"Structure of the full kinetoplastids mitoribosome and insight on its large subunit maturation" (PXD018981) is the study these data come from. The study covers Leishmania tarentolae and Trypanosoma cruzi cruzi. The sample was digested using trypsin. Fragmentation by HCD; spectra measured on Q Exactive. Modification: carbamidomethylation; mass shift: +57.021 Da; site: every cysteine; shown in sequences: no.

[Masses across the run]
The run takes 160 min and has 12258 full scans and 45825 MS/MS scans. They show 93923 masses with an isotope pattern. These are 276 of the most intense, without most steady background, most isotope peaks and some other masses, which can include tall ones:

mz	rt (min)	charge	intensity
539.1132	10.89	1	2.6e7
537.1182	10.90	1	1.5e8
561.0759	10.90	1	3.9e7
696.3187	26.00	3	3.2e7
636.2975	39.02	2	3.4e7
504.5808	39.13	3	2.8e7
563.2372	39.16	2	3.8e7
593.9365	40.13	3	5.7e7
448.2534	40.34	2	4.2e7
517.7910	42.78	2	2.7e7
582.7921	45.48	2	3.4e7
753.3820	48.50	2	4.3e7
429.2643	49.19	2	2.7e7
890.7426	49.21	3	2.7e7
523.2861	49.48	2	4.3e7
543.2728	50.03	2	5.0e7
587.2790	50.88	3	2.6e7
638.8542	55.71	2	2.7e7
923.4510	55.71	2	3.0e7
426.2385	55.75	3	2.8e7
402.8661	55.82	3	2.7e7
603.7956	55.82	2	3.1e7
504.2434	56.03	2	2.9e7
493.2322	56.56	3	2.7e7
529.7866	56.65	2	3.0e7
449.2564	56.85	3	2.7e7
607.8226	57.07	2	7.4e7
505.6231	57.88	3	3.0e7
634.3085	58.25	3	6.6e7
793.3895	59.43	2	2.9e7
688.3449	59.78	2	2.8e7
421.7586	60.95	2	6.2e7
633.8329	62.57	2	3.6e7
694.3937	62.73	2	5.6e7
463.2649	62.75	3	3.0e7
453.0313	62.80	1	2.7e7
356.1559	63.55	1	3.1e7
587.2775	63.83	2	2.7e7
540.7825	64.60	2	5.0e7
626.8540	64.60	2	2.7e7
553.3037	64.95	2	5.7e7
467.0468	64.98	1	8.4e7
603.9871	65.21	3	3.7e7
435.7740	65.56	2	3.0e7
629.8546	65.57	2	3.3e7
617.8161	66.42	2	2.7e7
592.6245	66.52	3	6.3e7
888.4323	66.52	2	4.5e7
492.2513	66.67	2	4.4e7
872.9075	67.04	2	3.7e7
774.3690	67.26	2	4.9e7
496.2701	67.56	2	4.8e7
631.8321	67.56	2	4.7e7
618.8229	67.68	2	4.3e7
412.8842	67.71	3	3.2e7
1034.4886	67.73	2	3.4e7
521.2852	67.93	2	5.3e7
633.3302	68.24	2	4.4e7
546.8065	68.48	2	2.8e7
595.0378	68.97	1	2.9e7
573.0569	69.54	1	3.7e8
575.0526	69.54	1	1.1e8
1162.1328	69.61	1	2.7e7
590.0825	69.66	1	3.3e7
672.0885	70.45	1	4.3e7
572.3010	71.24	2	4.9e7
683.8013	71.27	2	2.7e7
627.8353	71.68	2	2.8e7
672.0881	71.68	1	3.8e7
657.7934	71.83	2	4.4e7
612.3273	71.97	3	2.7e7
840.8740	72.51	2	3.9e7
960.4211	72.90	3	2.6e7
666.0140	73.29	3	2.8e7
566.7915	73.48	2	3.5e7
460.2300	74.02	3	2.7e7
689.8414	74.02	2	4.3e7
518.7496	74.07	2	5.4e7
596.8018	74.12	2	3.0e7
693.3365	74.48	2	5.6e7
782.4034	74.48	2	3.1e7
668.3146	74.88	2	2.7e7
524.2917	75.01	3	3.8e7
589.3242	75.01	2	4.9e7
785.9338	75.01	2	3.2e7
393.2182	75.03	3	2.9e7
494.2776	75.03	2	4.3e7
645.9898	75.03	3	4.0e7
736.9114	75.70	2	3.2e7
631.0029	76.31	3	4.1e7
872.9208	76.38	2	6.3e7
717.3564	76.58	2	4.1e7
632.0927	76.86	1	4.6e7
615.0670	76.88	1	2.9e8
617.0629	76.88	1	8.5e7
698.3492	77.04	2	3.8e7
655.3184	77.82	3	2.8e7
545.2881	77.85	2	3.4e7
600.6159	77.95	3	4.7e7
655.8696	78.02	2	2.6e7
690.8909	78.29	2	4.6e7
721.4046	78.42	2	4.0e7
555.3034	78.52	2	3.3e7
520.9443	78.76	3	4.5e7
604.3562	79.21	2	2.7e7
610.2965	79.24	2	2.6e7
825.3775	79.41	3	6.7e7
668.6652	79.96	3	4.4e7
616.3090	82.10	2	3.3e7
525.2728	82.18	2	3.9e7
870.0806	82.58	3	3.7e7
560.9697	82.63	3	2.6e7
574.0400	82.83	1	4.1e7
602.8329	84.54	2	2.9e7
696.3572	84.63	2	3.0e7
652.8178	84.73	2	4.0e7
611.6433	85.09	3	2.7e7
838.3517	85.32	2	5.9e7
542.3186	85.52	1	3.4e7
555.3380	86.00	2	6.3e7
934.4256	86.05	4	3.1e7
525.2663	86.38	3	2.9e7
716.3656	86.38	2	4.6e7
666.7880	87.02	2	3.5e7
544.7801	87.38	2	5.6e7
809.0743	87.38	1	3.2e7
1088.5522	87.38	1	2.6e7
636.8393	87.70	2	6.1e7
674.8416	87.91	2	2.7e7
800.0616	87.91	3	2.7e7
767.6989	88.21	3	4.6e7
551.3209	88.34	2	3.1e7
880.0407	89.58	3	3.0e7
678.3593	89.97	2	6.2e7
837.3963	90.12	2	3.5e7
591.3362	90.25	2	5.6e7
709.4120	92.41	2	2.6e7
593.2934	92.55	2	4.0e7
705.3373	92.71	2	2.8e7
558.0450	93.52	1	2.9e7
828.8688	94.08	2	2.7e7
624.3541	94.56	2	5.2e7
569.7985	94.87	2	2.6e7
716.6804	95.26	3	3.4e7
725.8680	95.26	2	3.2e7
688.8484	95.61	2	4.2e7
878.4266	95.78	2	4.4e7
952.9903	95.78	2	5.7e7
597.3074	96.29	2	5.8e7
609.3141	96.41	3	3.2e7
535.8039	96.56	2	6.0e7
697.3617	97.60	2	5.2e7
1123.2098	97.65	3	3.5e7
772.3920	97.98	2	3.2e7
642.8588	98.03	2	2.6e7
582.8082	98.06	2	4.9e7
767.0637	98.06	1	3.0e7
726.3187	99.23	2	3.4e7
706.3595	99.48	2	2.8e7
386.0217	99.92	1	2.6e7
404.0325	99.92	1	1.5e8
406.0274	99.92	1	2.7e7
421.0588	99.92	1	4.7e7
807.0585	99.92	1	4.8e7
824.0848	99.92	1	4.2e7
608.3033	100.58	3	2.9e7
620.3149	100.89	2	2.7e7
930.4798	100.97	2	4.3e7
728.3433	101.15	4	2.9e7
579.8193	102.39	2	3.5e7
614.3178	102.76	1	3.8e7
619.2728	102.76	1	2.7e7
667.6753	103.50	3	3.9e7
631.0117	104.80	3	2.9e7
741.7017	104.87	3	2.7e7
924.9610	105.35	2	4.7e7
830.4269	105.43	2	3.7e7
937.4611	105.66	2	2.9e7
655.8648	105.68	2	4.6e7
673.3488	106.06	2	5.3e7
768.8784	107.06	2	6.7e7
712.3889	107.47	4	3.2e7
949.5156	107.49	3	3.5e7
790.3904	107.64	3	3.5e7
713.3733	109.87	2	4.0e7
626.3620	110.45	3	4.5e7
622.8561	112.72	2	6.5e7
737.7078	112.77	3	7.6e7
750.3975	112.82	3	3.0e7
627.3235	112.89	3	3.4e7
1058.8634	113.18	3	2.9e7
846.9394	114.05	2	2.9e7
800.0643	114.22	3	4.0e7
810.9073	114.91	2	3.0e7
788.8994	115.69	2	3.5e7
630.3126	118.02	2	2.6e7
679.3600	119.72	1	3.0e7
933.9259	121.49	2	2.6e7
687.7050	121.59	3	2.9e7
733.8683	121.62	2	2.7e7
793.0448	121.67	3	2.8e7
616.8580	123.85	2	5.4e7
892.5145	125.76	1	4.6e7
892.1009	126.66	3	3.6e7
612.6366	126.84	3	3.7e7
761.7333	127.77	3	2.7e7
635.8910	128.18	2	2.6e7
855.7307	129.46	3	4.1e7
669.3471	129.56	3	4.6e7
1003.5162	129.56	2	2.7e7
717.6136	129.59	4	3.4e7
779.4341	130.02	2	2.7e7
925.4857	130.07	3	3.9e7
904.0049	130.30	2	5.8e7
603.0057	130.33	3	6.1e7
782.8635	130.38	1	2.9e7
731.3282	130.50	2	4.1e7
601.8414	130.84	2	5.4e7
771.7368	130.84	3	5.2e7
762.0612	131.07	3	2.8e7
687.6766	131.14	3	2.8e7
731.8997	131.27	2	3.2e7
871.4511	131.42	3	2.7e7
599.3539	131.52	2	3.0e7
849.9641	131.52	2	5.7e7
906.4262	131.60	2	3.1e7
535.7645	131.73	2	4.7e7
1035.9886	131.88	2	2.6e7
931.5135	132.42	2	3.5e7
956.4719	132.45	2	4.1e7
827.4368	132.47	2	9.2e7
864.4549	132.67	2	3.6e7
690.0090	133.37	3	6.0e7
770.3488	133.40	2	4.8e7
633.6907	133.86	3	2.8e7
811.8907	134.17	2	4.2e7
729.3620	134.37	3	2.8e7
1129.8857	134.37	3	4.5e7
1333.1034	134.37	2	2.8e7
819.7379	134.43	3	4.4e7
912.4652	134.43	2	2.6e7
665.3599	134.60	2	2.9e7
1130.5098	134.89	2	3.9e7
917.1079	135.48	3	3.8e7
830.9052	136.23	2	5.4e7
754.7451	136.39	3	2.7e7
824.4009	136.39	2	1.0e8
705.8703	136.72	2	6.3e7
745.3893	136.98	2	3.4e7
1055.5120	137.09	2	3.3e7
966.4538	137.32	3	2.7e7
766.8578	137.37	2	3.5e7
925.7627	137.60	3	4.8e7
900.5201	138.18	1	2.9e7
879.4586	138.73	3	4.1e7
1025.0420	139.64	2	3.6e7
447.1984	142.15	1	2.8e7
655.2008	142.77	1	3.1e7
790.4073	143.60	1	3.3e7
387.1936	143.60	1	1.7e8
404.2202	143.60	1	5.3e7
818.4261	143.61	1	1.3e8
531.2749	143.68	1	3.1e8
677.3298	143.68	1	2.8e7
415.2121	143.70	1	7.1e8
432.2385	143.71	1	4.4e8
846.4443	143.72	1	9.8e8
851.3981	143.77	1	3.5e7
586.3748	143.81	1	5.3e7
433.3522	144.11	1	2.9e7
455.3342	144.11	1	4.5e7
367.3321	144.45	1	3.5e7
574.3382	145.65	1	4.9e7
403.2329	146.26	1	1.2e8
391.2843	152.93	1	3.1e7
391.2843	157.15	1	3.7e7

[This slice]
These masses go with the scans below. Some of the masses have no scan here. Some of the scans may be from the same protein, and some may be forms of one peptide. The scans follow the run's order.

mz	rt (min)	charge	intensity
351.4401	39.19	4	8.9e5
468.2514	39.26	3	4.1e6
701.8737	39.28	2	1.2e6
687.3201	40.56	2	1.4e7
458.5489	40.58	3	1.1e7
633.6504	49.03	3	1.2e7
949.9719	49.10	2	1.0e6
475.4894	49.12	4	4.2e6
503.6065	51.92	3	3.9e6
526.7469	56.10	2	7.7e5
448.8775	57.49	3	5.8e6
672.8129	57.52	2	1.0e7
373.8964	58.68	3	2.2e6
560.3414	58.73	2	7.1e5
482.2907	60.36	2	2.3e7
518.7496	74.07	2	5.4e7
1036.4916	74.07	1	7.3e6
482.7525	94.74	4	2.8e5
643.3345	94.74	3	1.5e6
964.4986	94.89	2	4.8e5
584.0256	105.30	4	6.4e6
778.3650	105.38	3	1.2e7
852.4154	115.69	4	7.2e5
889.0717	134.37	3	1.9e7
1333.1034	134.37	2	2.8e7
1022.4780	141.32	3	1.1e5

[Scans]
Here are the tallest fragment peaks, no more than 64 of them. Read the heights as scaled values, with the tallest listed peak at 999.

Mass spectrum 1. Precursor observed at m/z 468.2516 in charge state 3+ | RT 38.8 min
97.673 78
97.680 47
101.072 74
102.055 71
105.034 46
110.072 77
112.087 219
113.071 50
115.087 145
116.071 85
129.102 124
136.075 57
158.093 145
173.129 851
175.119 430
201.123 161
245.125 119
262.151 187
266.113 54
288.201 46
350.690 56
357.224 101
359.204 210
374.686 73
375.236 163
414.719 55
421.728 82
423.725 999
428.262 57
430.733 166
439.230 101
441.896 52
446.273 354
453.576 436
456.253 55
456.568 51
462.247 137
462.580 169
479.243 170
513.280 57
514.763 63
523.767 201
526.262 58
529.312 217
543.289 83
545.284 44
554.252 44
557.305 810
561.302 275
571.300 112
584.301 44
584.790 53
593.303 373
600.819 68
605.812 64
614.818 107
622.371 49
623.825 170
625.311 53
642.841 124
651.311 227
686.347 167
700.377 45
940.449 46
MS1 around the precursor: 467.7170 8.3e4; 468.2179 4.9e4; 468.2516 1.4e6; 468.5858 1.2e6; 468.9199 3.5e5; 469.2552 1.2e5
Assigned peaks: [(175.119, "y_1"), (262.151, "y_2"), (375.236, "y_3"), (446.273, "y_4"), (561.302, "y_5"), (359.204, "y_6 2+"), (423.725, "y_7 2+"), (523.767, "y_9 2+"), (201.123, "b_2"), (357.224, "b_3"), (428.262, "b_4"), (557.305, "b_5"), (686.347, "b_6"), (421.728, "b_7 2+"), (479.243, "b_8 2+"), (514.763, "b_9 2+"), (571.300, "b_10 2+"), (614.818, "b_11 2+"), (158.093, "y_1-NH3"), (245.125, "y_2-NH3"), (543.289, "y_5-H2O"), (700.377, "y_6-NH3"), (350.690, "y_6-NH3 2+"), (414.719, "y_7-H2O 2+"), (593.303, "y_10-NH3 2+"), (642.841, "y_11-NH3 2+"), (940.449, "b_8-NH3"), (605.812, "b_11-H2O 2+"), (173.129, "a_2"), (529.312, "a_5"), (462.247, "precursor-H2O 3+"), (462.580, "precursor-NH3 3+"), (102.055, "imm E"), (112.087, "imm R-NH3")]
Peptide: TVRAEERDALSR
Estimated confidence: near certain
Could also be: -
Source protein: Mitochondrial RNA binding complex 1 subunit (LtaPh_3327400, A0A640KWS6)

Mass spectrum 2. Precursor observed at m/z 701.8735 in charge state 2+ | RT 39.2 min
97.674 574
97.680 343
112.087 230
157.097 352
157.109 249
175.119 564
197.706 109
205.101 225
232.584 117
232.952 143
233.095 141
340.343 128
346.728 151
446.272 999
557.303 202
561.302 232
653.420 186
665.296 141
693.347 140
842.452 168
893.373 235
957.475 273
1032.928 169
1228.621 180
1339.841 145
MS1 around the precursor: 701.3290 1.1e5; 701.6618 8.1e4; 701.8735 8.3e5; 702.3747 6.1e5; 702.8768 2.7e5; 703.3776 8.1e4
Same neutral mass as scan 1, at another charge and at about the same time. Shared peaks include scan 1's b_5, y_1, y_4 and y_5.
Assigned peaks: [(175.119, "y_1"), (446.272, "y_4"), (561.302, "y_5"), (557.303, "b_5"), (842.452, "b_7"), (957.475, "b_8"), (1228.621, "b_11"), (157.109, "y_1-H2O"), (112.087, "imm R-NH3")]
Peptide: TVRAEERDALSR
Estimated confidence: very likely
Could also be: -
Source protein: Mitochondrial RNA binding complex 1 subunit (LtaPh_3327400, A0A640KWS6)

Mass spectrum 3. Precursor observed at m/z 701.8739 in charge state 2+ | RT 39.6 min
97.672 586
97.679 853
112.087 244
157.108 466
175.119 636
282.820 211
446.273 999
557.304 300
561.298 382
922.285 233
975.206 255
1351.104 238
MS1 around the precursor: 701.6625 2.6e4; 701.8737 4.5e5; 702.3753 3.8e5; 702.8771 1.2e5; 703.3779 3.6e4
Same neutral mass as scan 1, at another charge. Shared peaks include scan 1's b_5, y_1, y_4 and y_5.
Assigned peaks: [(175.119, "y_1"), (446.273, "y_4"), (561.298, "y_5"), (557.304, "b_5"), (157.108, "y_1-H2O"), (112.087, "imm R-NH3")]
Peptide: TVRAEERDALSR
Estimated confidence: very likely
Could also be: -
Source protein: Mitochondrial RNA binding complex 1 subunit (LtaPh_3327400, A0A640KWS6)

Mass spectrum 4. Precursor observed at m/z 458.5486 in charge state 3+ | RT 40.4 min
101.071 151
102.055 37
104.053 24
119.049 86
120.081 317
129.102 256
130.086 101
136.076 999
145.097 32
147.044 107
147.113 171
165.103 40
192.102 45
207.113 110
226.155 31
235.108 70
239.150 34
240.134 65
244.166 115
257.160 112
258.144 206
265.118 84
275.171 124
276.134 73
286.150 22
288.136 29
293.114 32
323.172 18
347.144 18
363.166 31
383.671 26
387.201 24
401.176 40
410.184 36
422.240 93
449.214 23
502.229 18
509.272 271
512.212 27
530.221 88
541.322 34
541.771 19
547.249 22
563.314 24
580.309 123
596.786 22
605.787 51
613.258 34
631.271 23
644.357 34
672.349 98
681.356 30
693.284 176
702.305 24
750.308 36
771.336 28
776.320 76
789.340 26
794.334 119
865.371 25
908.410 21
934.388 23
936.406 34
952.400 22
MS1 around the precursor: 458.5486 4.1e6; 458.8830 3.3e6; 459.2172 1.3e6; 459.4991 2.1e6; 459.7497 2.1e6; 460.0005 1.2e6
Assigned peaks: [(147.113, "y_1"), (275.171, "y_2"), (422.240, "y_3"), (509.272, "y_4"), (580.309, "y_5"), (681.356, "y_6"), (605.787, "y_10 2+"), (293.114, "b_2"), (449.214, "b_3"), (693.284, "b_5"), (347.144, "b_5 2+"), (794.334, "b_6"), (865.371, "b_7"), (952.400, "b_8"), (129.102, "y_1-H2O"), (130.086, "y_1-NH3"), (257.160, "y_2-H2O"), (258.144, "y_2-NH3"), (596.786, "y_10-H2O 2+"), (776.320, "b_6-H2O"), (934.388, "b_8-H2O"), (265.118, "a_2"), (207.113, "internal SF-CO"), (235.108, "internal SF"), (276.134, "internal FQ"), (286.150, "internal ER"), (363.166, "internal SFQ"), (401.176, "internal RED"), (502.229, "internal REDT"), (530.221, "internal ERED"), (101.071, "imm Q"), (102.055, "imm E"), (120.081, "imm F"), (136.076, "imm Y")]
Peptide: YEREDTASFQK
Estimated confidence: near certain
Could also be: -
Source protein: Mitochondrial RNA binding complex 1 subunit (LtaPh_3327400, A0A640KWS6)

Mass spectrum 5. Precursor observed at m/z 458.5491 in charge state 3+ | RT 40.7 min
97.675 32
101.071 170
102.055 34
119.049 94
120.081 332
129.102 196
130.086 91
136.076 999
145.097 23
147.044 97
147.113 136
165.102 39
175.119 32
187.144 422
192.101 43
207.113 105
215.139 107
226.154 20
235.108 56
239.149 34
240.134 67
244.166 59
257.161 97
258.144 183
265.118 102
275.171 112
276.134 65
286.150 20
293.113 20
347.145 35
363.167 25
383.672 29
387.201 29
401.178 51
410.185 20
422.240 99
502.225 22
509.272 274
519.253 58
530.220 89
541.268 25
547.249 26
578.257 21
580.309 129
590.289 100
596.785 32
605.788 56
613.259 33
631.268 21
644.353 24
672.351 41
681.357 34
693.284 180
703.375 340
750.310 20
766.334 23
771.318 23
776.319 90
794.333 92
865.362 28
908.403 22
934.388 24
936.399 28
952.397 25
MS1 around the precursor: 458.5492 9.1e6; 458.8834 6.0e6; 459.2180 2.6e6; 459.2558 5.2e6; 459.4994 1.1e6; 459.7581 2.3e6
The same precursor as scan 4 and at about the same time. Shared peaks include that scan's b_8, y_1, y_2, y_3, y_4, y_5, y_6 and y_10 2+.
Assigned peaks: [(147.113, "y_1"), (275.171, "y_2"), (422.240, "y_3"), (509.272, "y_4"), (580.309, "y_5"), (681.357, "y_6"), (541.268, "y_9 2+"), (605.788, "y_10 2+"), (293.113, "b_2"), (578.257, "b_4"), (693.284, "b_5"), (347.145, "b_5 2+"), (794.333, "b_6"), (865.362, "b_7"), (952.397, "b_8"), (129.102, "y_1-H2O"), (130.086, "y_1-NH3"), (257.161, "y_2-H2O"), (258.144, "y_2-NH3"), (908.403, "y_8-NH3"), (596.785, "y_10-H2O 2+"), (776.319, "b_6-H2O"), (934.388, "b_8-H2O"), (265.118, "a_2"), (766.334, "a_6"), (207.113, "internal SF-CO"), (235.108, "internal SF"), (276.134, "internal FQ"), (286.150, "internal ER"), (363.167, "internal SFQ"), (401.178, "internal RED"), (502.225, "internal REDT"), (530.220, "internal ERED"), (101.071, "imm Q"), (102.055, "imm E"), (120.081, "imm F"), (136.076, "imm Y")]
Peptide: YEREDTASFQK
Estimated confidence: near certain
Could also be: -
Source protein: Mitochondrial RNA binding complex 1 subunit (LtaPh_3327400, A0A640KWS6)

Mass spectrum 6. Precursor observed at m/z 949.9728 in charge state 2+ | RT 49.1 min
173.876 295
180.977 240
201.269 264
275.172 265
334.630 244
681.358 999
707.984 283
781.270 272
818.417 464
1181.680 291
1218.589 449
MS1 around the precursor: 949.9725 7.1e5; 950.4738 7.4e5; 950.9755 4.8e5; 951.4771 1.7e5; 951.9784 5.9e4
Compared with scan 5, this peptide measures about 525.31 Da heavier. Shared peaks include scan 5's y_2 and y_6. Moved by the same mass: scan 5's b_2 to 818.417 (b_6 here), b_5 to 1218.589 (b_9 here).
Assigned peaks: [(275.172, "y_2"), (681.358, "y_6"), (818.417, "b_6"), (1218.589, "b_9")]
Peptide: LQQRYEREDTASFQK
Estimated confidence: toss-up
Could also be: -
Source protein: Mitochondrial RNA binding complex 1 subunit (LtaPh_3327400, A0A640KWS6), if the peptide is right

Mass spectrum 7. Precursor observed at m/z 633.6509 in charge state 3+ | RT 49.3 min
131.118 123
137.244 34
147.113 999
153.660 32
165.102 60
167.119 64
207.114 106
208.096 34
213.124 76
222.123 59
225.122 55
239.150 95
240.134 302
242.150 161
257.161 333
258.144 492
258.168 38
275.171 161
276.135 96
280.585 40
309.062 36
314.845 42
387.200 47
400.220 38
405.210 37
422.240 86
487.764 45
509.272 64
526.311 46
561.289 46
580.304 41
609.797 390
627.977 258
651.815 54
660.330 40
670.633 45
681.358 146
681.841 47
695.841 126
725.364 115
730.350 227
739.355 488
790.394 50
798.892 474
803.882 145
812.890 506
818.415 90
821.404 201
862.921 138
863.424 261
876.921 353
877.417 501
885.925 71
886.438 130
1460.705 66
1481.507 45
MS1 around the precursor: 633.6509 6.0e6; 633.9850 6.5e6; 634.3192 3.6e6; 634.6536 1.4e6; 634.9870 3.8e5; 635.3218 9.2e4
Relative to scan 5, this peptide measures about 525.31 Da heavier. Shared peaks include that scan's y_1, y_2, y_3, y_4, y_5 and y_6. Moved by the same mass, divided by the ion's charge: scan 5's b_2 to 818.415 (b_6 here), b_5 2+ to 609.797 (b_9 2+ here).
Assigned peaks: [(147.113, "y_1"), (275.171, "y_2"), (422.240, "y_3"), (509.272, "y_4"), (580.304, "y_5"), (681.358, "y_6"), (242.150, "b_2"), (526.311, "b_4"), (818.415, "b_6"), (487.764, "b_7 2+"), (609.797, "b_9 2+"), (695.841, "b_11 2+"), (739.355, "b_12 2+"), (812.890, "b_13 2+"), (876.921, "b_14 2+"), (257.161, "y_2-H2O"), (258.144, "y_2-NH3"), (405.210, "y_3-NH3"), (225.122, "b_2-NH3"), (730.350, "b_12-H2O 2+"), (803.882, "b_13-H2O 2+"), (627.977, "precursor-NH3 3+"), (276.135, "internal FQ"), (877.417, "b_14 2+ isotope")]
Peptide: LQQRYEREDTASFQK
Estimated confidence: near certain
Could also be: -
Source protein: Mitochondrial RNA binding complex 1 subunit (LtaPh_3327400, A0A640KWS6)

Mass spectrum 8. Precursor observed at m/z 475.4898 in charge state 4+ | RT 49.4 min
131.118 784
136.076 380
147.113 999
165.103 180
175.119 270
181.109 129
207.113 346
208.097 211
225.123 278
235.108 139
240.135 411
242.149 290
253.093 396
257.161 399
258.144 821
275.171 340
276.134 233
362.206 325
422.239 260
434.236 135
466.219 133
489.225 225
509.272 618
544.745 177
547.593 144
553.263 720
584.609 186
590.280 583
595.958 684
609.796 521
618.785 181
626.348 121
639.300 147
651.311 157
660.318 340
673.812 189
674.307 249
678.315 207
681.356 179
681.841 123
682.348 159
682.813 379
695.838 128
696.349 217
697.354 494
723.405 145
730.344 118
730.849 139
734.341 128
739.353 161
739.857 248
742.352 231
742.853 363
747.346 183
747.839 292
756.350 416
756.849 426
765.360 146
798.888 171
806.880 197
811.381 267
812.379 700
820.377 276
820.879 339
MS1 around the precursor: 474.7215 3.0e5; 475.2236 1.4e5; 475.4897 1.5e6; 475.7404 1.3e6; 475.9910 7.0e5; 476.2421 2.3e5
The same neutral mass as scan 7, in a different charge state and at about the same time. Shared peaks include scan 7's b_9 2+, b_11 2+, b_12 2+, y_1, y_2, y_3, y_4 and y_6.
Assigned peaks: [(147.113, "y_1"), (275.171, "y_2"), (422.239, "y_3"), (509.272, "y_4"), (681.356, "y_6"), (553.263, "y_13 3+"), (595.958, "y_14 3+"), (242.149, "b_2"), (609.796, "b_9 2+"), (660.318, "b_10 2+"), (695.838, "b_11 2+"), (739.353, "b_12 2+"), (257.161, "y_2-H2O"), (258.144, "y_2-NH3"), (678.315, "y_11-H2O 2+"), (756.849, "y_12-NH3 2+"), (820.879, "y_13-NH3 2+"), (225.123, "b_2-NH3"), (651.311, "b_10-H2O 2+"), (730.344, "b_12-H2O 2+"), (207.113, "internal SF-CO"), (235.108, "internal SF"), (276.134, "internal FQ"), (136.076, "imm Y"), (730.849, "b_12-H2O 2+ isotope"), (739.857, "b_12 2+ isotope")]
Peptide: LQQRYEREDTASFQK
Estimated confidence: near certain
Could also be: -
Source protein: Mitochondrial RNA binding complex 1 subunit (LtaPh_3327400, A0A640KWS6)

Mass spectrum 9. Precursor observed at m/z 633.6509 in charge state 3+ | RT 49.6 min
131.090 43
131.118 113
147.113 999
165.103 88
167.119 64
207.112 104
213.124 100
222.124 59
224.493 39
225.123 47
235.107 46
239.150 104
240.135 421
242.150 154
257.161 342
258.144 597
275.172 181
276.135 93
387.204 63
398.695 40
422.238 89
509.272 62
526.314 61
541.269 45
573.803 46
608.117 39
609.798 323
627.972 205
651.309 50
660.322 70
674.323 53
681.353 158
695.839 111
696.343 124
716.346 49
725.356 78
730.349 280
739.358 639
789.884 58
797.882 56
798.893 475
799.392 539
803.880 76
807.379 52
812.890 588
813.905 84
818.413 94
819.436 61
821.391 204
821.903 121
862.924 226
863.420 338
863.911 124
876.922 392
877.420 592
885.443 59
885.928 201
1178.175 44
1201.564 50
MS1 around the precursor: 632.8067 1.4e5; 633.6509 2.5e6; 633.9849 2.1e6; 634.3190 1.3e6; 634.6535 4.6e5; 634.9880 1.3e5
Same precursor as scan 7 and at about the same time. Recurring here: that scan's b_12 2+, b_13 2+, b_14 2+, y_1, y_2, y_3, y_4 and y_6.
Assigned peaks: [(147.113, "y_1"), (275.172, "y_2"), (422.238, "y_3"), (509.272, "y_4"), (681.353, "y_6"), (398.695, "y_7 2+"), (541.269, "y_9 2+"), (242.150, "b_2"), (526.314, "b_4"), (818.413, "b_6"), (609.798, "b_9 2+"), (660.322, "b_10 2+"), (695.839, "b_11 2+"), (739.358, "b_12 2+"), (812.890, "b_13 2+"), (876.922, "b_14 2+"), (257.161, "y_2-H2O"), (258.144, "y_2-NH3"), (225.123, "b_2-NH3"), (1201.564, "b_9-NH3"), (651.309, "b_10-H2O 2+"), (730.349, "b_12-H2O 2+"), (803.880, "b_13-H2O 2+"), (627.972, "precursor-NH3 3+"), (207.112, "internal SF-CO"), (235.107, "internal SF"), (276.135, "internal FQ"), (696.343, "b_11 2+ isotope"), (877.420, "b_14 2+ isotope")]
Peptide: LQQRYEREDTASFQK
Estimated confidence: near certain
Could also be: -
Source protein: Mitochondrial RNA binding complex 1 subunit (LtaPh_3327400, A0A640KWS6)

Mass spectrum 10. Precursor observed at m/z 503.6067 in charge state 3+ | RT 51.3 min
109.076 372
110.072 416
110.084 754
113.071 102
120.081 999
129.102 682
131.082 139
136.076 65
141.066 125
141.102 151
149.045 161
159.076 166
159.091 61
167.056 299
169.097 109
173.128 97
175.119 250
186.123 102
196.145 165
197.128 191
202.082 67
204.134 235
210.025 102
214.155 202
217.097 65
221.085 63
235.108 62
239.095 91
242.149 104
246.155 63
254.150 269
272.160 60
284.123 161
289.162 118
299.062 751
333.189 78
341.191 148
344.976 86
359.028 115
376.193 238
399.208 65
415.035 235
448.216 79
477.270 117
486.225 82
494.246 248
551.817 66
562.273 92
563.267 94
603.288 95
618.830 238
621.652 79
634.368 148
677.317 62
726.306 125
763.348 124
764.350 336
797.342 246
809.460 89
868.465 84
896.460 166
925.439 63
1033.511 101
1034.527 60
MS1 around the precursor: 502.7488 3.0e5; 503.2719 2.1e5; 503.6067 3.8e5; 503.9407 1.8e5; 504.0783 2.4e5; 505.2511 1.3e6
Assigned peaks: [(175.119, "y_1"), (333.189, "y_3"), (448.216, "y_4"), (726.306, "y_6"), (797.342, "y_7"), (925.439, "y_8"), (136.076, "imm Y")]
Peptide: KTVAALKAYDDASR
Estimated confidence: very likely
Could also be: GTLPADYRPPVHGK at M+1 (long shot)
Source protein: Mitochondrial RNA binding complex 1 subunit (LtaPh_3327400, A0A640KWS6)

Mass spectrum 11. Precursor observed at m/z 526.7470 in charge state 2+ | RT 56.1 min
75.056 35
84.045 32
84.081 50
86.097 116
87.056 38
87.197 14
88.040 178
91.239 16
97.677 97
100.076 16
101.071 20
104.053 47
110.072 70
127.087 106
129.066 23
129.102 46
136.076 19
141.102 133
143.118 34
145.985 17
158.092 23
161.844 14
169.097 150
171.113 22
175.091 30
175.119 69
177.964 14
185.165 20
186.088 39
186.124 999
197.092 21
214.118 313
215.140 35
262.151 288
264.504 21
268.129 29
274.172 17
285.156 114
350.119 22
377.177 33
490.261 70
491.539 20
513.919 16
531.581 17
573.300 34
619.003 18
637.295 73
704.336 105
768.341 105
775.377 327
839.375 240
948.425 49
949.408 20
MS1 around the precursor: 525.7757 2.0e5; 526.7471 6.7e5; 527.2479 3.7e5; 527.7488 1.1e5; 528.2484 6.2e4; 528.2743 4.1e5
Assigned peaks: [(175.119, "y_1"), (262.151, "y_2"), (377.177, "y_3"), (490.261, "y_4"), (637.295, "y_5"), (768.341, "y_6"), (839.375, "y_7"), (214.118, "b_2"), (285.156, "b_3"), (158.092, "y_1-NH3"), (573.300, "y_5-CH4SO"), (704.336, "y_6-CH4SO"), (775.377, "y_7-CH4SO"), (197.092, "b_2-NH3"), (268.129, "b_3-NH3"), (87.056, "a_1"), (186.124, "a_2"), (143.118, "internal VA-CO"), (171.113, "internal VA"), (350.119, "internal AMM(+15.99)"), (86.097, "imm L/I"), (88.040, "imm D"), (104.053, "imm M")]
Peptide: NVAMM(+15.99)IDSR
Estimated confidence: near certain
Could also be: -
Source protein: Mitochondrial RNA binding complex 1 subunit (LtaPh_3327400, A0A640KWS6)

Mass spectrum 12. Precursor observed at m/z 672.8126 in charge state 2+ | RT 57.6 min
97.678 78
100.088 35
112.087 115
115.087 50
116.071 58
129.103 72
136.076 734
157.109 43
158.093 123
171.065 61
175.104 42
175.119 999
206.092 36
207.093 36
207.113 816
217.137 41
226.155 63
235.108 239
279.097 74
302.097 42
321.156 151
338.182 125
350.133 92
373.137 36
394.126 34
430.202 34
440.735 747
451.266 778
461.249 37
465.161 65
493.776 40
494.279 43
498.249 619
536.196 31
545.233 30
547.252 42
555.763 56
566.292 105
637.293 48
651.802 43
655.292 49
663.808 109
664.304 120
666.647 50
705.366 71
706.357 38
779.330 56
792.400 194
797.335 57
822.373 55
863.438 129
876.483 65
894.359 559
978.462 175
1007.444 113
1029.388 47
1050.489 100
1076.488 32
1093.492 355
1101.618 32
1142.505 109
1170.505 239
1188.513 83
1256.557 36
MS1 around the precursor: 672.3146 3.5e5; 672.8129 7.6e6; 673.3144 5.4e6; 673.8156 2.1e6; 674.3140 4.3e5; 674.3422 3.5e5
Assigned peaks: [(175.119, "y_1"), (338.182, "y_2"), (451.266, "y_3"), (566.292, "y_4"), (440.735, "y_7 2+"), (498.249, "y_8 2+"), (555.763, "y_9 2+"), (637.293, "y_10 2+"), (235.108, "b_2"), (350.133, "b_3"), (465.161, "b_4"), (536.196, "b_5"), (779.330, "b_7"), (894.359, "b_8"), (1007.444, "b_9"), (1170.505, "b_10"), (157.109, "y_1-H2O"), (158.093, "y_1-NH3"), (321.156, "y_2-NH3"), (705.366, "y_5-NH3"), (792.400, "y_6-NH3"), (863.438, "y_7-NH3"), (978.462, "y_8-NH3"), (1093.492, "y_9-NH3"), (547.252, "y_9-NH3 2+"), (1256.557, "y_10-NH3"), (207.113, "a_2"), (1142.505, "a_10"), (663.808, "precursor-H2O 2+"), (664.304, "precursor-NH3 2+"), (279.097, "internal YD"), (302.097, "internal DDA"), (394.126, "internal YDD"), (430.202, "internal DASR"), (112.087, "imm R-NH3"), (136.076, "imm Y")]
Peptide: AYDDASRDIYR
Estimated confidence: near certain
Could also be: -
Source protein: Mitochondrial RNA binding complex 1 subunit (LtaPh_3327400, A0A640KWS6)

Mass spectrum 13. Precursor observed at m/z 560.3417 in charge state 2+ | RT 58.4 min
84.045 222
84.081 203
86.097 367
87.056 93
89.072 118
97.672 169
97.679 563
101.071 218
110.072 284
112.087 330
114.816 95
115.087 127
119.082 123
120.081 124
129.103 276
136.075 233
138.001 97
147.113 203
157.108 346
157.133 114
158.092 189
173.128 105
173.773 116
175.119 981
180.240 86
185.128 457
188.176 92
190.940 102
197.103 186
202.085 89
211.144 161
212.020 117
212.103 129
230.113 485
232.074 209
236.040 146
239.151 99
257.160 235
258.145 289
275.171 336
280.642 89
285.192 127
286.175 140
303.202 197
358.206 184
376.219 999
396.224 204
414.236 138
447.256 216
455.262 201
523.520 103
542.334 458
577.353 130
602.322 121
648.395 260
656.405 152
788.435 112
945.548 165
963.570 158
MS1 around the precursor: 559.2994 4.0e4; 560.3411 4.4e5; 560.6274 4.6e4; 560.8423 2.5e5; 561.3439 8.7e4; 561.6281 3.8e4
Assigned peaks: [(175.119, "y_1"), (656.405, "y_6"), (963.570, "y_9"), (577.353, "b_5"), (648.395, "b_6"), (945.548, "b_9"), (157.108, "y_1-H2O"), (158.092, "y_1-NH3"), (358.206, "y_3-NH3"), (455.262, "y_4-NH3"), (197.103, "b_2-NH3"), (86.097, "imm L/I"), (110.072, "imm H"), (112.087, "imm R-NH3")]
Peptide: RGHLLAPLSR
Estimated confidence: near certain
Could also be: -
Source protein: Mitochondrial RNA binding complex 1 subunit (LtaPh_3327400, A0A640KWS6)

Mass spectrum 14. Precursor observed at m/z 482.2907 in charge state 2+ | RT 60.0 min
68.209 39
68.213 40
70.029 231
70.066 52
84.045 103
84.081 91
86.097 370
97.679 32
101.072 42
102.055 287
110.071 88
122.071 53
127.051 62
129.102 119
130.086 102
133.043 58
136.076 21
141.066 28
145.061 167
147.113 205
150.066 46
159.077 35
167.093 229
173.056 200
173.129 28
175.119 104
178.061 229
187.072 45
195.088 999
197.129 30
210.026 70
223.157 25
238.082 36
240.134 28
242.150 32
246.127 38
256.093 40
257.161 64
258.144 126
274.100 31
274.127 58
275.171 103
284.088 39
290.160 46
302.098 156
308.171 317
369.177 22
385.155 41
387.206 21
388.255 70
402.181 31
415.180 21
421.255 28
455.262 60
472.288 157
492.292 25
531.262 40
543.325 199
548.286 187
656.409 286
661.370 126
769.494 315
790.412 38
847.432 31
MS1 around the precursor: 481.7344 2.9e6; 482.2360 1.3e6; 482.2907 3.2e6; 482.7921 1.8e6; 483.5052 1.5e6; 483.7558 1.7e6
Against scan 13, the neutral mass is about 156.10 Da lighter. Shared peaks include that scan's y_1 and y_6. Shifted by that mass: that scan's b_5 to 421.255 (b_4 here), b_6 to 492.292 (b_5 here).
Assigned peaks: [(175.119, "y_1"), (472.288, "y_4"), (543.325, "y_5"), (656.409, "y_6"), (769.494, "y_7"), (195.088, "b_2"), (308.171, "b_3"), (421.255, "b_4"), (492.292, "b_5"), (455.262, "y_4-NH3"), (290.160, "b_3-H2O"), (167.093, "a_2"), (70.066, "imm P"), (86.097, "imm L/I"), (110.071, "imm H")]
Peptide: GHLLAPLSR
Estimated confidence: near certain
Could also be: -
Source protein: Mitochondrial RNA binding complex 1 subunit (LtaPh_3327400, A0A640KWS6)

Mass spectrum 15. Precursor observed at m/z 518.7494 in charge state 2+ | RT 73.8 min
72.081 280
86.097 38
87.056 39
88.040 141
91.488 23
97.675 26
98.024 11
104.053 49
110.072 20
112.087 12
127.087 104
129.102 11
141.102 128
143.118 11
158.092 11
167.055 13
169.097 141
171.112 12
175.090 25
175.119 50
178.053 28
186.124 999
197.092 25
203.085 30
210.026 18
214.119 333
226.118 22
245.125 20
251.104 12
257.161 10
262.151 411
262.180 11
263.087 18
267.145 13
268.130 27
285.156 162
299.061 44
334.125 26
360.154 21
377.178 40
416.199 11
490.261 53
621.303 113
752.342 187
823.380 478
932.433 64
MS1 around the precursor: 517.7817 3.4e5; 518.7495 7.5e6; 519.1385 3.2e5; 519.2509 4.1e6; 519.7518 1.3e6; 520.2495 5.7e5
Compared with scan 11, the neutral mass is about 16.00 Da lighter. Shared peaks include that scan's b_2, b_3, y_1, y_2, y_3 and y_4. Shifted by that mass: that scan's y_5 to 621.303, y_6 to 752.342, y_7 to 823.380.
Assigned peaks: [(175.119, "y_1"), (262.151, "y_2"), (377.178, "y_3"), (490.261, "y_4"), (621.303, "y_5"), (752.342, "y_6"), (823.380, "y_7"), (214.119, "b_2"), (285.156, "b_3"), (416.199, "b_4"), (158.092, "y_1-NH3"), (245.125, "y_2-NH3"), (360.154, "y_3-NH3"), (197.092, "b_2-NH3"), (267.145, "b_3-H2O"), (268.130, "b_3-NH3"), (87.056, "a_1"), (186.124, "a_2"), (257.161, "a_3"), (143.118, "internal VA-CO"), (171.112, "internal VA"), (175.090, "internal AM-CO"), (203.085, "internal AM"), (263.087, "internal MM"), (334.125, "internal AMM"), (72.081, "imm V"), (86.097, "imm L/I"), (88.040, "imm D"), (104.053, "imm M"), (112.087, "imm R-NH3")]
Peptide: NVAMMIDSR
Estimated confidence: near certain
Could also be: -
Source protein: Mitochondrial RNA binding complex 1 subunit (LtaPh_3327400, A0A640KWS6)

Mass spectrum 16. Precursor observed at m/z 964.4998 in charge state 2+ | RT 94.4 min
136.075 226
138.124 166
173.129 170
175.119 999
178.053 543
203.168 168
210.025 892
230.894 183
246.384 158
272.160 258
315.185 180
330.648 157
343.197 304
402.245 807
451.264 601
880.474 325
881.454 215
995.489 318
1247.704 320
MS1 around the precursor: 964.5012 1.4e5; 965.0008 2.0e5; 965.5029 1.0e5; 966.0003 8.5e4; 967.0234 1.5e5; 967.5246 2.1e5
Assigned peaks: [(175.119, "y_1"), (451.264, "y_3"), (995.489, "y_8"), (272.160, "b_3"), (343.197, "b_4"), (173.129, "a_2"), (136.075, "imm Y")]
Peptide: TVAALKAYDDASRDIYR
Estimated confidence: very likely
Could also be: -
Source protein: Mitochondrial RNA binding complex 1 subunit (LtaPh_3327400, A0A640KWS6)

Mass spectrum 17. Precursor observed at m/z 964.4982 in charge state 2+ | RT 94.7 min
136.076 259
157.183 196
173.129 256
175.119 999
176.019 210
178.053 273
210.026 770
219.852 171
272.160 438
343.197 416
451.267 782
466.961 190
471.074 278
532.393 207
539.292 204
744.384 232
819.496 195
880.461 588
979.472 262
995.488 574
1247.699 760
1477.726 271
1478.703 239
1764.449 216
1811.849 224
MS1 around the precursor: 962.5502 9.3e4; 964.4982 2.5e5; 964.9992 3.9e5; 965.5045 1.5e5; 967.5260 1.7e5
Same precursor as scan 16 and at about the same time. The peaks in common include that scan's b_3, b_4, y_1, y_3 and y_8.
Assigned peaks: [(175.119, "y_1"), (451.267, "y_3"), (880.461, "y_7"), (995.488, "y_8"), (272.160, "b_3"), (343.197, "b_4"), (1477.726, "b_14"), (173.129, "a_2"), (136.076, "imm Y")]
Peptide: TVAALKAYDDASRDIYR
Estimated confidence: very likely
Could also be: -
Source protein: Mitochondrial RNA binding complex 1 subunit (LtaPh_3327400, A0A640KWS6)

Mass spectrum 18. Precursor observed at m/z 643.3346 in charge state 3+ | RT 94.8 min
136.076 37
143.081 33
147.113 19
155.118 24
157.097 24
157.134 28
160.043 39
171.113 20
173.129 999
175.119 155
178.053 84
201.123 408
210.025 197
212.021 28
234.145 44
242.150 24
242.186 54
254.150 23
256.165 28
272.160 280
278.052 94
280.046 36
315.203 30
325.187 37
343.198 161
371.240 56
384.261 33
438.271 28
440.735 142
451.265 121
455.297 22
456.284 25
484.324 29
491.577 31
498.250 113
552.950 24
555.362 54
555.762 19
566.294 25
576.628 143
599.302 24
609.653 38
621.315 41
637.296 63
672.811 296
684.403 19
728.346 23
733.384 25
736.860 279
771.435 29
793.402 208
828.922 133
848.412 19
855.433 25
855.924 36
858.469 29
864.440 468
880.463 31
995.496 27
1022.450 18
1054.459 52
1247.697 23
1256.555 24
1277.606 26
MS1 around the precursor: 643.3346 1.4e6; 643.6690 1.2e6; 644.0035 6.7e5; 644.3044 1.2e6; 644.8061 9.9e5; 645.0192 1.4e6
Same neutral mass as scan 17, at another charge and at about the same time. Shared peaks include that scan's b_3, b_4, y_1, y_3, y_7 and y_8.
Assigned peaks: [(175.119, "y_1"), (451.265, "y_3"), (566.294, "y_4"), (880.463, "y_7"), (440.735, "y_7 2+"), (995.496, "y_8"), (498.250, "y_8 2+"), (555.762, "y_9 2+"), (637.296, "y_10 2+"), (672.811, "y_11 2+"), (736.860, "y_12 2+"), (793.402, "y_13 2+"), (828.922, "y_14 2+"), (552.950, "y_14 3+"), (864.440, "y_15 2+"), (576.628, "y_15 3+"), (609.653, "y_16 3+"), (201.123, "b_2"), (272.160, "b_3"), (343.198, "b_4"), (456.284, "b_5"), (1256.555, "y_10-NH3"), (728.346, "y_12-NH3 2+"), (855.433, "y_15-H2O 2+"), (855.924, "y_15-NH3 2+"), (254.150, "b_3-H2O"), (325.187, "b_4-H2O"), (438.271, "b_5-H2O"), (173.129, "a_2"), (315.203, "a_4"), (143.081, "internal AA"), (171.113, "internal VA"), (242.150, "internal VAA"), (242.186, "internal LK"), (256.165, "internal AAL"), (384.261, "internal AALK"), (136.076, "imm Y")]
Peptide: TVAALKAYDDASRDIYR
Estimated confidence: near certain
Could also be: -
Source protein: Mitochondrial RNA binding complex 1 subunit (LtaPh_3327400, A0A640KWS6)

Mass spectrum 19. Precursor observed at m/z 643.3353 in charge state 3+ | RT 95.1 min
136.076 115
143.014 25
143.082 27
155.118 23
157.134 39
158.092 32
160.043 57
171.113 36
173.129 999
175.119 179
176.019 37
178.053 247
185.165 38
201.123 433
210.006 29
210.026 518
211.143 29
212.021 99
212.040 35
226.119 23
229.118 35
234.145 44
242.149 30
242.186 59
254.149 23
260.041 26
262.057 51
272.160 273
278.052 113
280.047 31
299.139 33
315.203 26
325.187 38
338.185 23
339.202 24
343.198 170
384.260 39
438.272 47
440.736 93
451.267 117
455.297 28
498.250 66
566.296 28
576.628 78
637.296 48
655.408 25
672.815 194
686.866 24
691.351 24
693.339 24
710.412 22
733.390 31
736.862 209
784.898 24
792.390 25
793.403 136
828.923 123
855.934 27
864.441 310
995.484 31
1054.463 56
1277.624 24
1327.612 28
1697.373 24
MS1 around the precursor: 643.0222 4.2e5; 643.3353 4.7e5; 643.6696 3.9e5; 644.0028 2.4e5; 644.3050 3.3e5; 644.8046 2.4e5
The same neutral mass as scan 16, in a different charge state. Recurring here: that scan's b_3, b_4, y_1, y_3 and y_8.
Assigned peaks: [(175.119, "y_1"), (338.185, "y_2"), (451.267, "y_3"), (566.296, "y_4"), (440.736, "y_7 2+"), (995.484, "y_8"), (498.250, "y_8 2+"), (637.296, "y_10 2+"), (672.815, "y_11 2+"), (736.862, "y_12 2+"), (793.403, "y_13 2+"), (828.923, "y_14 2+"), (864.441, "y_15 2+"), (576.628, "y_15 3+"), (201.123, "b_2"), (272.160, "b_3"), (343.198, "b_4"), (655.408, "b_7"), (158.092, "y_1-NH3"), (784.898, "y_13-NH3 2+"), (855.934, "y_15-NH3 2+"), (254.149, "b_3-H2O"), (325.187, "b_4-H2O"), (438.272, "b_5-H2O"), (173.129, "a_2"), (315.203, "a_4"), (143.082, "internal AA"), (171.113, "internal VA"), (229.118, "internal DI"), (242.149, "internal VAA"), (242.186, "internal LK"), (384.260, "internal AALK"), (136.076, "imm Y")]
Peptide: TVAALKAYDDASRDIYR
Estimated confidence: near certain
Could also be: -
Source protein: Mitochondrial RNA binding complex 1 subunit (LtaPh_3327400, A0A640KWS6)

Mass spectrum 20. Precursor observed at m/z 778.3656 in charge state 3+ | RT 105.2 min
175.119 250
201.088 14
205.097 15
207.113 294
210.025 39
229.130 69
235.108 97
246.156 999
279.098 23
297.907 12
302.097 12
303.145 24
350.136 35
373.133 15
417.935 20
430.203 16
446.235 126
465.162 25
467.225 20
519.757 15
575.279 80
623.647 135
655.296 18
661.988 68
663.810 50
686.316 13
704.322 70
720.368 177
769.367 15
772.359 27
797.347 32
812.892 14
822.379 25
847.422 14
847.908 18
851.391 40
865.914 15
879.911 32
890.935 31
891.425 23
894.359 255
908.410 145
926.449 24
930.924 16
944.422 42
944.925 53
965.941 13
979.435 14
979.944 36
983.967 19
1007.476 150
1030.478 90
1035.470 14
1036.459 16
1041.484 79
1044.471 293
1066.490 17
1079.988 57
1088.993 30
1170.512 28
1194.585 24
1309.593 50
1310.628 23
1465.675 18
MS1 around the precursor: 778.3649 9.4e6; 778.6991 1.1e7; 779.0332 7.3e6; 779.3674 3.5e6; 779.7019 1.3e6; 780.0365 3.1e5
Compared with scan 12, the neutral mass is about 988.46 Da heavier. The peaks in common include scan 12's b_2, b_3, b_4, b_8, b_10 and y_1.
Assigned peaks: [(175.119, "y_1"), (246.156, "y_2"), (446.235, "y_4"), (575.279, "y_5"), (704.322, "y_6"), (851.391, "y_7"), (908.410, "y_8"), (1007.476, "y_9"), (720.368, "y_12 2+"), (661.988, "y_17 3+"), (235.108, "b_2"), (350.136, "b_3"), (465.162, "b_4"), (894.359, "b_8"), (1170.512, "b_10"), (663.810, "b_11 2+"), (879.911, "b_15 2+"), (944.422, "b_16 2+"), (979.944, "b_17 2+"), (1044.471, "b_18 2+"), (1079.988, "b_19 2+"), (229.130, "y_2-NH3"), (686.316, "y_6-H2O"), (769.367, "y_13-NH3 2+"), (847.422, "y_14-NH3 2+"), (890.935, "y_15-NH3 2+"), (926.449, "y_16-NH3 2+"), (983.967, "y_17-NH3 2+"), (1041.484, "y_18-NH3 2+"), (1309.593, "b_11-NH3"), (655.296, "b_11-NH3 2+"), (1465.675, "b_13-NH3"), (1035.470, "b_18-H2O 2+"), (207.113, "a_2"), (772.359, "precursor-H2O 3+"), (201.088, "internal EA"), (205.097, "internal GF"), (279.098, "internal YD"), (302.097, "internal DDA"), (430.203, "internal DASR"), (944.925, "b_16 2+ isotope")]
Peptide: AYDDASRDIYRVGFEEAEAR
Estimated confidence: near certain
Could also be: -
Source protein: Mitochondrial RNA binding complex 1 subunit (LtaPh_3327400, A0A640KWS6)

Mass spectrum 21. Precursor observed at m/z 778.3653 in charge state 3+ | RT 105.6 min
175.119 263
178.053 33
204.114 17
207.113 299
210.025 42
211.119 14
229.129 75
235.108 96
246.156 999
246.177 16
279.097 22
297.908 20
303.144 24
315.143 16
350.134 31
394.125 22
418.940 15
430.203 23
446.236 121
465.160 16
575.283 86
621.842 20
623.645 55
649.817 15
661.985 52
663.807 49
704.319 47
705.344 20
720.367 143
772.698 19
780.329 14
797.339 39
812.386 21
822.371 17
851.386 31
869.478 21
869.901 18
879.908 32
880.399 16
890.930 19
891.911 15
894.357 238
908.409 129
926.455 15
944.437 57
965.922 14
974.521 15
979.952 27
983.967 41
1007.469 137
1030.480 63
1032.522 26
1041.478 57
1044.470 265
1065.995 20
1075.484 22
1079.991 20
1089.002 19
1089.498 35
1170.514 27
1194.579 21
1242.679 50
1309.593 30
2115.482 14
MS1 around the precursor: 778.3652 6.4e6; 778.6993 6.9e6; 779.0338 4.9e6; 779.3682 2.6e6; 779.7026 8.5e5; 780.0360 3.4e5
The same precursor as scan 20 and at about the same time. Recurring here: that scan's y_4, y_5, y_6, y_7, y_8, y_9, y_12 2+ and y_17 3+.
Assigned peaks: [(175.119, "y_1"), (246.156, "y_2"), (446.236, "y_4"), (575.283, "y_5"), (704.319, "y_6"), (851.386, "y_7"), (908.409, "y_8"), (1007.469, "y_9"), (720.367, "y_12 2+"), (661.985, "y_17 3+"), (235.108, "b_2"), (350.134, "b_3"), (465.160, "b_4"), (894.357, "b_8"), (1170.514, "b_10"), (663.807, "b_11 2+"), (879.908, "b_15 2+"), (944.437, "b_16 2+"), (979.952, "b_17 2+"), (1044.470, "b_18 2+"), (1079.991, "b_19 2+"), (229.129, "y_2-NH3"), (890.930, "y_15-NH3 2+"), (926.455, "y_16-NH3 2+"), (983.967, "y_17-NH3 2+"), (1041.478, "y_18-NH3 2+"), (1309.593, "b_11-NH3"), (207.113, "a_2"), (772.698, "precursor-NH3 3+"), (279.097, "internal YD"), (394.125, "internal YDD"), (430.203, "internal DASR")]
Peptide: AYDDASRDIYRVGFEEAEAR
Estimated confidence: near certain
Could also be: -
Source protein: Mitochondrial RNA binding complex 1 subunit (LtaPh_3327400, A0A640KWS6)

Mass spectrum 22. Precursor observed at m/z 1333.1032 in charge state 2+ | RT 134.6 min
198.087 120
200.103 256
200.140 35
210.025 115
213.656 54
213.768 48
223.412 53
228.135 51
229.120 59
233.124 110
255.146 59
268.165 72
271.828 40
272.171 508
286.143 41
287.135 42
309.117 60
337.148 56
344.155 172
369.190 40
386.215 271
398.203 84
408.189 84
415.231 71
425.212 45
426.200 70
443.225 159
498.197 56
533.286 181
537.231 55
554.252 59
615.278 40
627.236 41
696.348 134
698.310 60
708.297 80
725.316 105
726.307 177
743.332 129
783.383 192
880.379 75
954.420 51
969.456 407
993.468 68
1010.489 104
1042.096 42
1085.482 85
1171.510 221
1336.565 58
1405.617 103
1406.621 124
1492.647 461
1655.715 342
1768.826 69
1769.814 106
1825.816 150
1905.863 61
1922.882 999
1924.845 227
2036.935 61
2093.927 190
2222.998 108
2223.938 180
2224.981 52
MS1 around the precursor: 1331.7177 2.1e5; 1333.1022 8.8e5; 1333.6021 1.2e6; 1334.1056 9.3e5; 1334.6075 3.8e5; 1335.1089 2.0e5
Assigned peaks: [(272.171, "y_2"), (386.215, "y_3"), (533.286, "y_4"), (696.348, "y_5"), (783.383, "y_6"), (969.456, "y_7"), (1171.510, "y_9"), (1405.617, "y_11"), (1492.647, "y_12"), (1655.715, "y_13"), (1825.816, "y_15"), (1922.882, "y_16"), (2036.935, "y_17"), (2093.927, "y_18"), (2222.998, "y_19"), (344.155, "b_4"), (443.225, "b_5"), (743.332, "b_8"), (1010.489, "b_11"), (255.146, "y_2-NH3"), (369.190, "y_3-NH3"), (1905.863, "y_16-NH3"), (198.087, "b_3-H2O"), (425.212, "b_5-H2O"), (426.200, "b_5-NH3"), (554.252, "b_6-H2O"), (725.316, "b_8-H2O"), (726.307, "b_8-NH3"), (880.379, "b_10-NH3"), (993.468, "b_11-NH3"), (415.231, "a_5"), (200.103, "internal AQ"), (200.140, "internal QV-CO"), (228.135, "internal QV"), (229.120, "internal VE"), (268.165, "internal PGL"), (287.135, "internal SAQ"), (1406.621, "y_11 isotope")]
Peptide: GSAQVEGNPGLYSAYSDWSYFNPR
Estimated confidence: near certain
Could also be: -
Source protein: Mitochondrial RNA binding complex 1 subunit (LtaPh_3327400, A0A640KWS6)

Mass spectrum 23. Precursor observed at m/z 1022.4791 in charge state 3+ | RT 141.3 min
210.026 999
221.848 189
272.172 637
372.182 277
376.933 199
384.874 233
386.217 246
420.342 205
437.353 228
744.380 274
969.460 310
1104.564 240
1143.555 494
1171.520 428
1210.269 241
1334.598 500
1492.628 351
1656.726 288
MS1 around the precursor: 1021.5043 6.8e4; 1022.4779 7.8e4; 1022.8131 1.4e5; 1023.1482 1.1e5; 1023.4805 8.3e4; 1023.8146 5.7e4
Against scan 22, this peptide measures about 400.22 Da heavier. Recurring here: scan 22's y_2, y_3, y_7, y_9 and y_12. Shifted by that mass: scan 22's b_4 to 744.380 (b_7 here), b_8 to 1143.555 (b_11 here).
Assigned peaks: [(272.172, "y_2"), (386.217, "y_3"), (969.460, "y_7"), (1171.520, "y_9"), (1334.598, "y_10"), (1492.628, "y_12"), (744.380, "b_7"), (1143.555, "b_11")]
Peptide: MLRGSAQVEGNPGLYSAYSDWSYFNPR
Estimated confidence: very likely
Could also be: -
Source protein: Mitochondrial RNA binding complex 1 subunit (LtaPh_3327400, A0A640KWS6)

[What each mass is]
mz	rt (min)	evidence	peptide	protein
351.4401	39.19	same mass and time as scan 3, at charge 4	TVRAEERDALSR	Mitochondrial RNA binding complex 1 subunit (A0A640KWS6)
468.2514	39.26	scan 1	TVRAEERDALSR	Mitochondrial RNA binding complex 1 subunit (A0A640KWS6)
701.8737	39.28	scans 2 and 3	TVRAEERDALSR	Mitochondrial RNA binding complex 1 subunit (A0A640KWS6)
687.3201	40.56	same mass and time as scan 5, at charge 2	YEREDTASFQK	Mitochondrial RNA binding complex 1 subunit (A0A640KWS6)
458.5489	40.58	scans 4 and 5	YEREDTASFQK	Mitochondrial RNA binding complex 1 subunit (A0A640KWS6)
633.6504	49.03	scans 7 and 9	LQQRYEREDTASFQK	Mitochondrial RNA binding complex 1 subunit (A0A640KWS6)
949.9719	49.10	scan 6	LQQRYEREDTASFQK (uncertain)	Mitochondrial RNA binding complex 1 subunit (A0A640KWS6), if the peptide is right
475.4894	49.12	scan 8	LQQRYEREDTASFQK	Mitochondrial RNA binding complex 1 subunit (A0A640KWS6)
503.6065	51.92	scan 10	KTVAALKAYDDASR	Mitochondrial RNA binding complex 1 subunit (A0A640KWS6)
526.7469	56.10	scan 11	NVAMM(+15.99)IDSR	Mitochondrial RNA binding complex 1 subunit (A0A640KWS6)
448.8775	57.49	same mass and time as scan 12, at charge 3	AYDDASRDIYR	Mitochondrial RNA binding complex 1 subunit (A0A640KWS6)
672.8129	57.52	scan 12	AYDDASRDIYR	Mitochondrial RNA binding complex 1 subunit (A0A640KWS6)
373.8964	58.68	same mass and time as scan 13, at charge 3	RGHLLAPLSR	Mitochondrial RNA binding complex 1 subunit (A0A640KWS6)
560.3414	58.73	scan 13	RGHLLAPLSR	Mitochondrial RNA binding complex 1 subunit (A0A640KWS6)
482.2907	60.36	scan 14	GHLLAPLSR	Mitochondrial RNA binding complex 1 subunit (A0A640KWS6)
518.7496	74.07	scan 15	NVAMMIDSR	Mitochondrial RNA binding complex 1 subunit (A0A640KWS6)
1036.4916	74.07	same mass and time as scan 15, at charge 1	NVAMMIDSR	Mitochondrial RNA binding complex 1 subunit (A0A640KWS6)
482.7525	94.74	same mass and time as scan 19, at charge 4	TVAALKAYDDASRDIYR	Mitochondrial RNA binding complex 1 subunit (A0A640KWS6)
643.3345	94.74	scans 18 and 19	TVAALKAYDDASRDIYR	Mitochondrial RNA binding complex 1 subunit (A0A640KWS6)
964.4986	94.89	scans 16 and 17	TVAALKAYDDASRDIYR	Mitochondrial RNA binding complex 1 subunit (A0A640KWS6)
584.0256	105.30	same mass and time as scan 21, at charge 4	AYDDASRDIYRVGFEEAEAR	Mitochondrial RNA binding complex 1 subunit (A0A640KWS6)
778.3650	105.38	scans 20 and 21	AYDDASRDIYRVGFEEAEAR	Mitochondrial RNA binding complex 1 subunit (A0A640KWS6)
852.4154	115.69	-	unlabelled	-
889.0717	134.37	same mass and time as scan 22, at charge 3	GSAQVEGNPGLYSAYSDWSYFNPR	Mitochondrial RNA binding complex 1 subunit (A0A640KWS6)
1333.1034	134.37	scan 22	GSAQVEGNPGLYSAYSDWSYFNPR	Mitochondrial RNA binding complex 1 subunit (A0A640KWS6)
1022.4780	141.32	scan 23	MLRGSAQVEGNPGLYSAYSDWSYFNPR	Mitochondrial RNA binding complex 1 subunit (A0A640KWS6)

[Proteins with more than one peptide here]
- Scans 1, 2, 3, 4, 5, 7, 8, 9, 10, 11, 12, 13, 14, 15, 16, 17, 18, 19, 20, 21, 22 and 23: 12 peptides of Mitochondrial RNA binding complex 1 subunit (LtaPh_3327400, A0A640KWS6). These scans cover residues 580-598 and 605-685 of its 845 residues. Scan 6 may belong here too.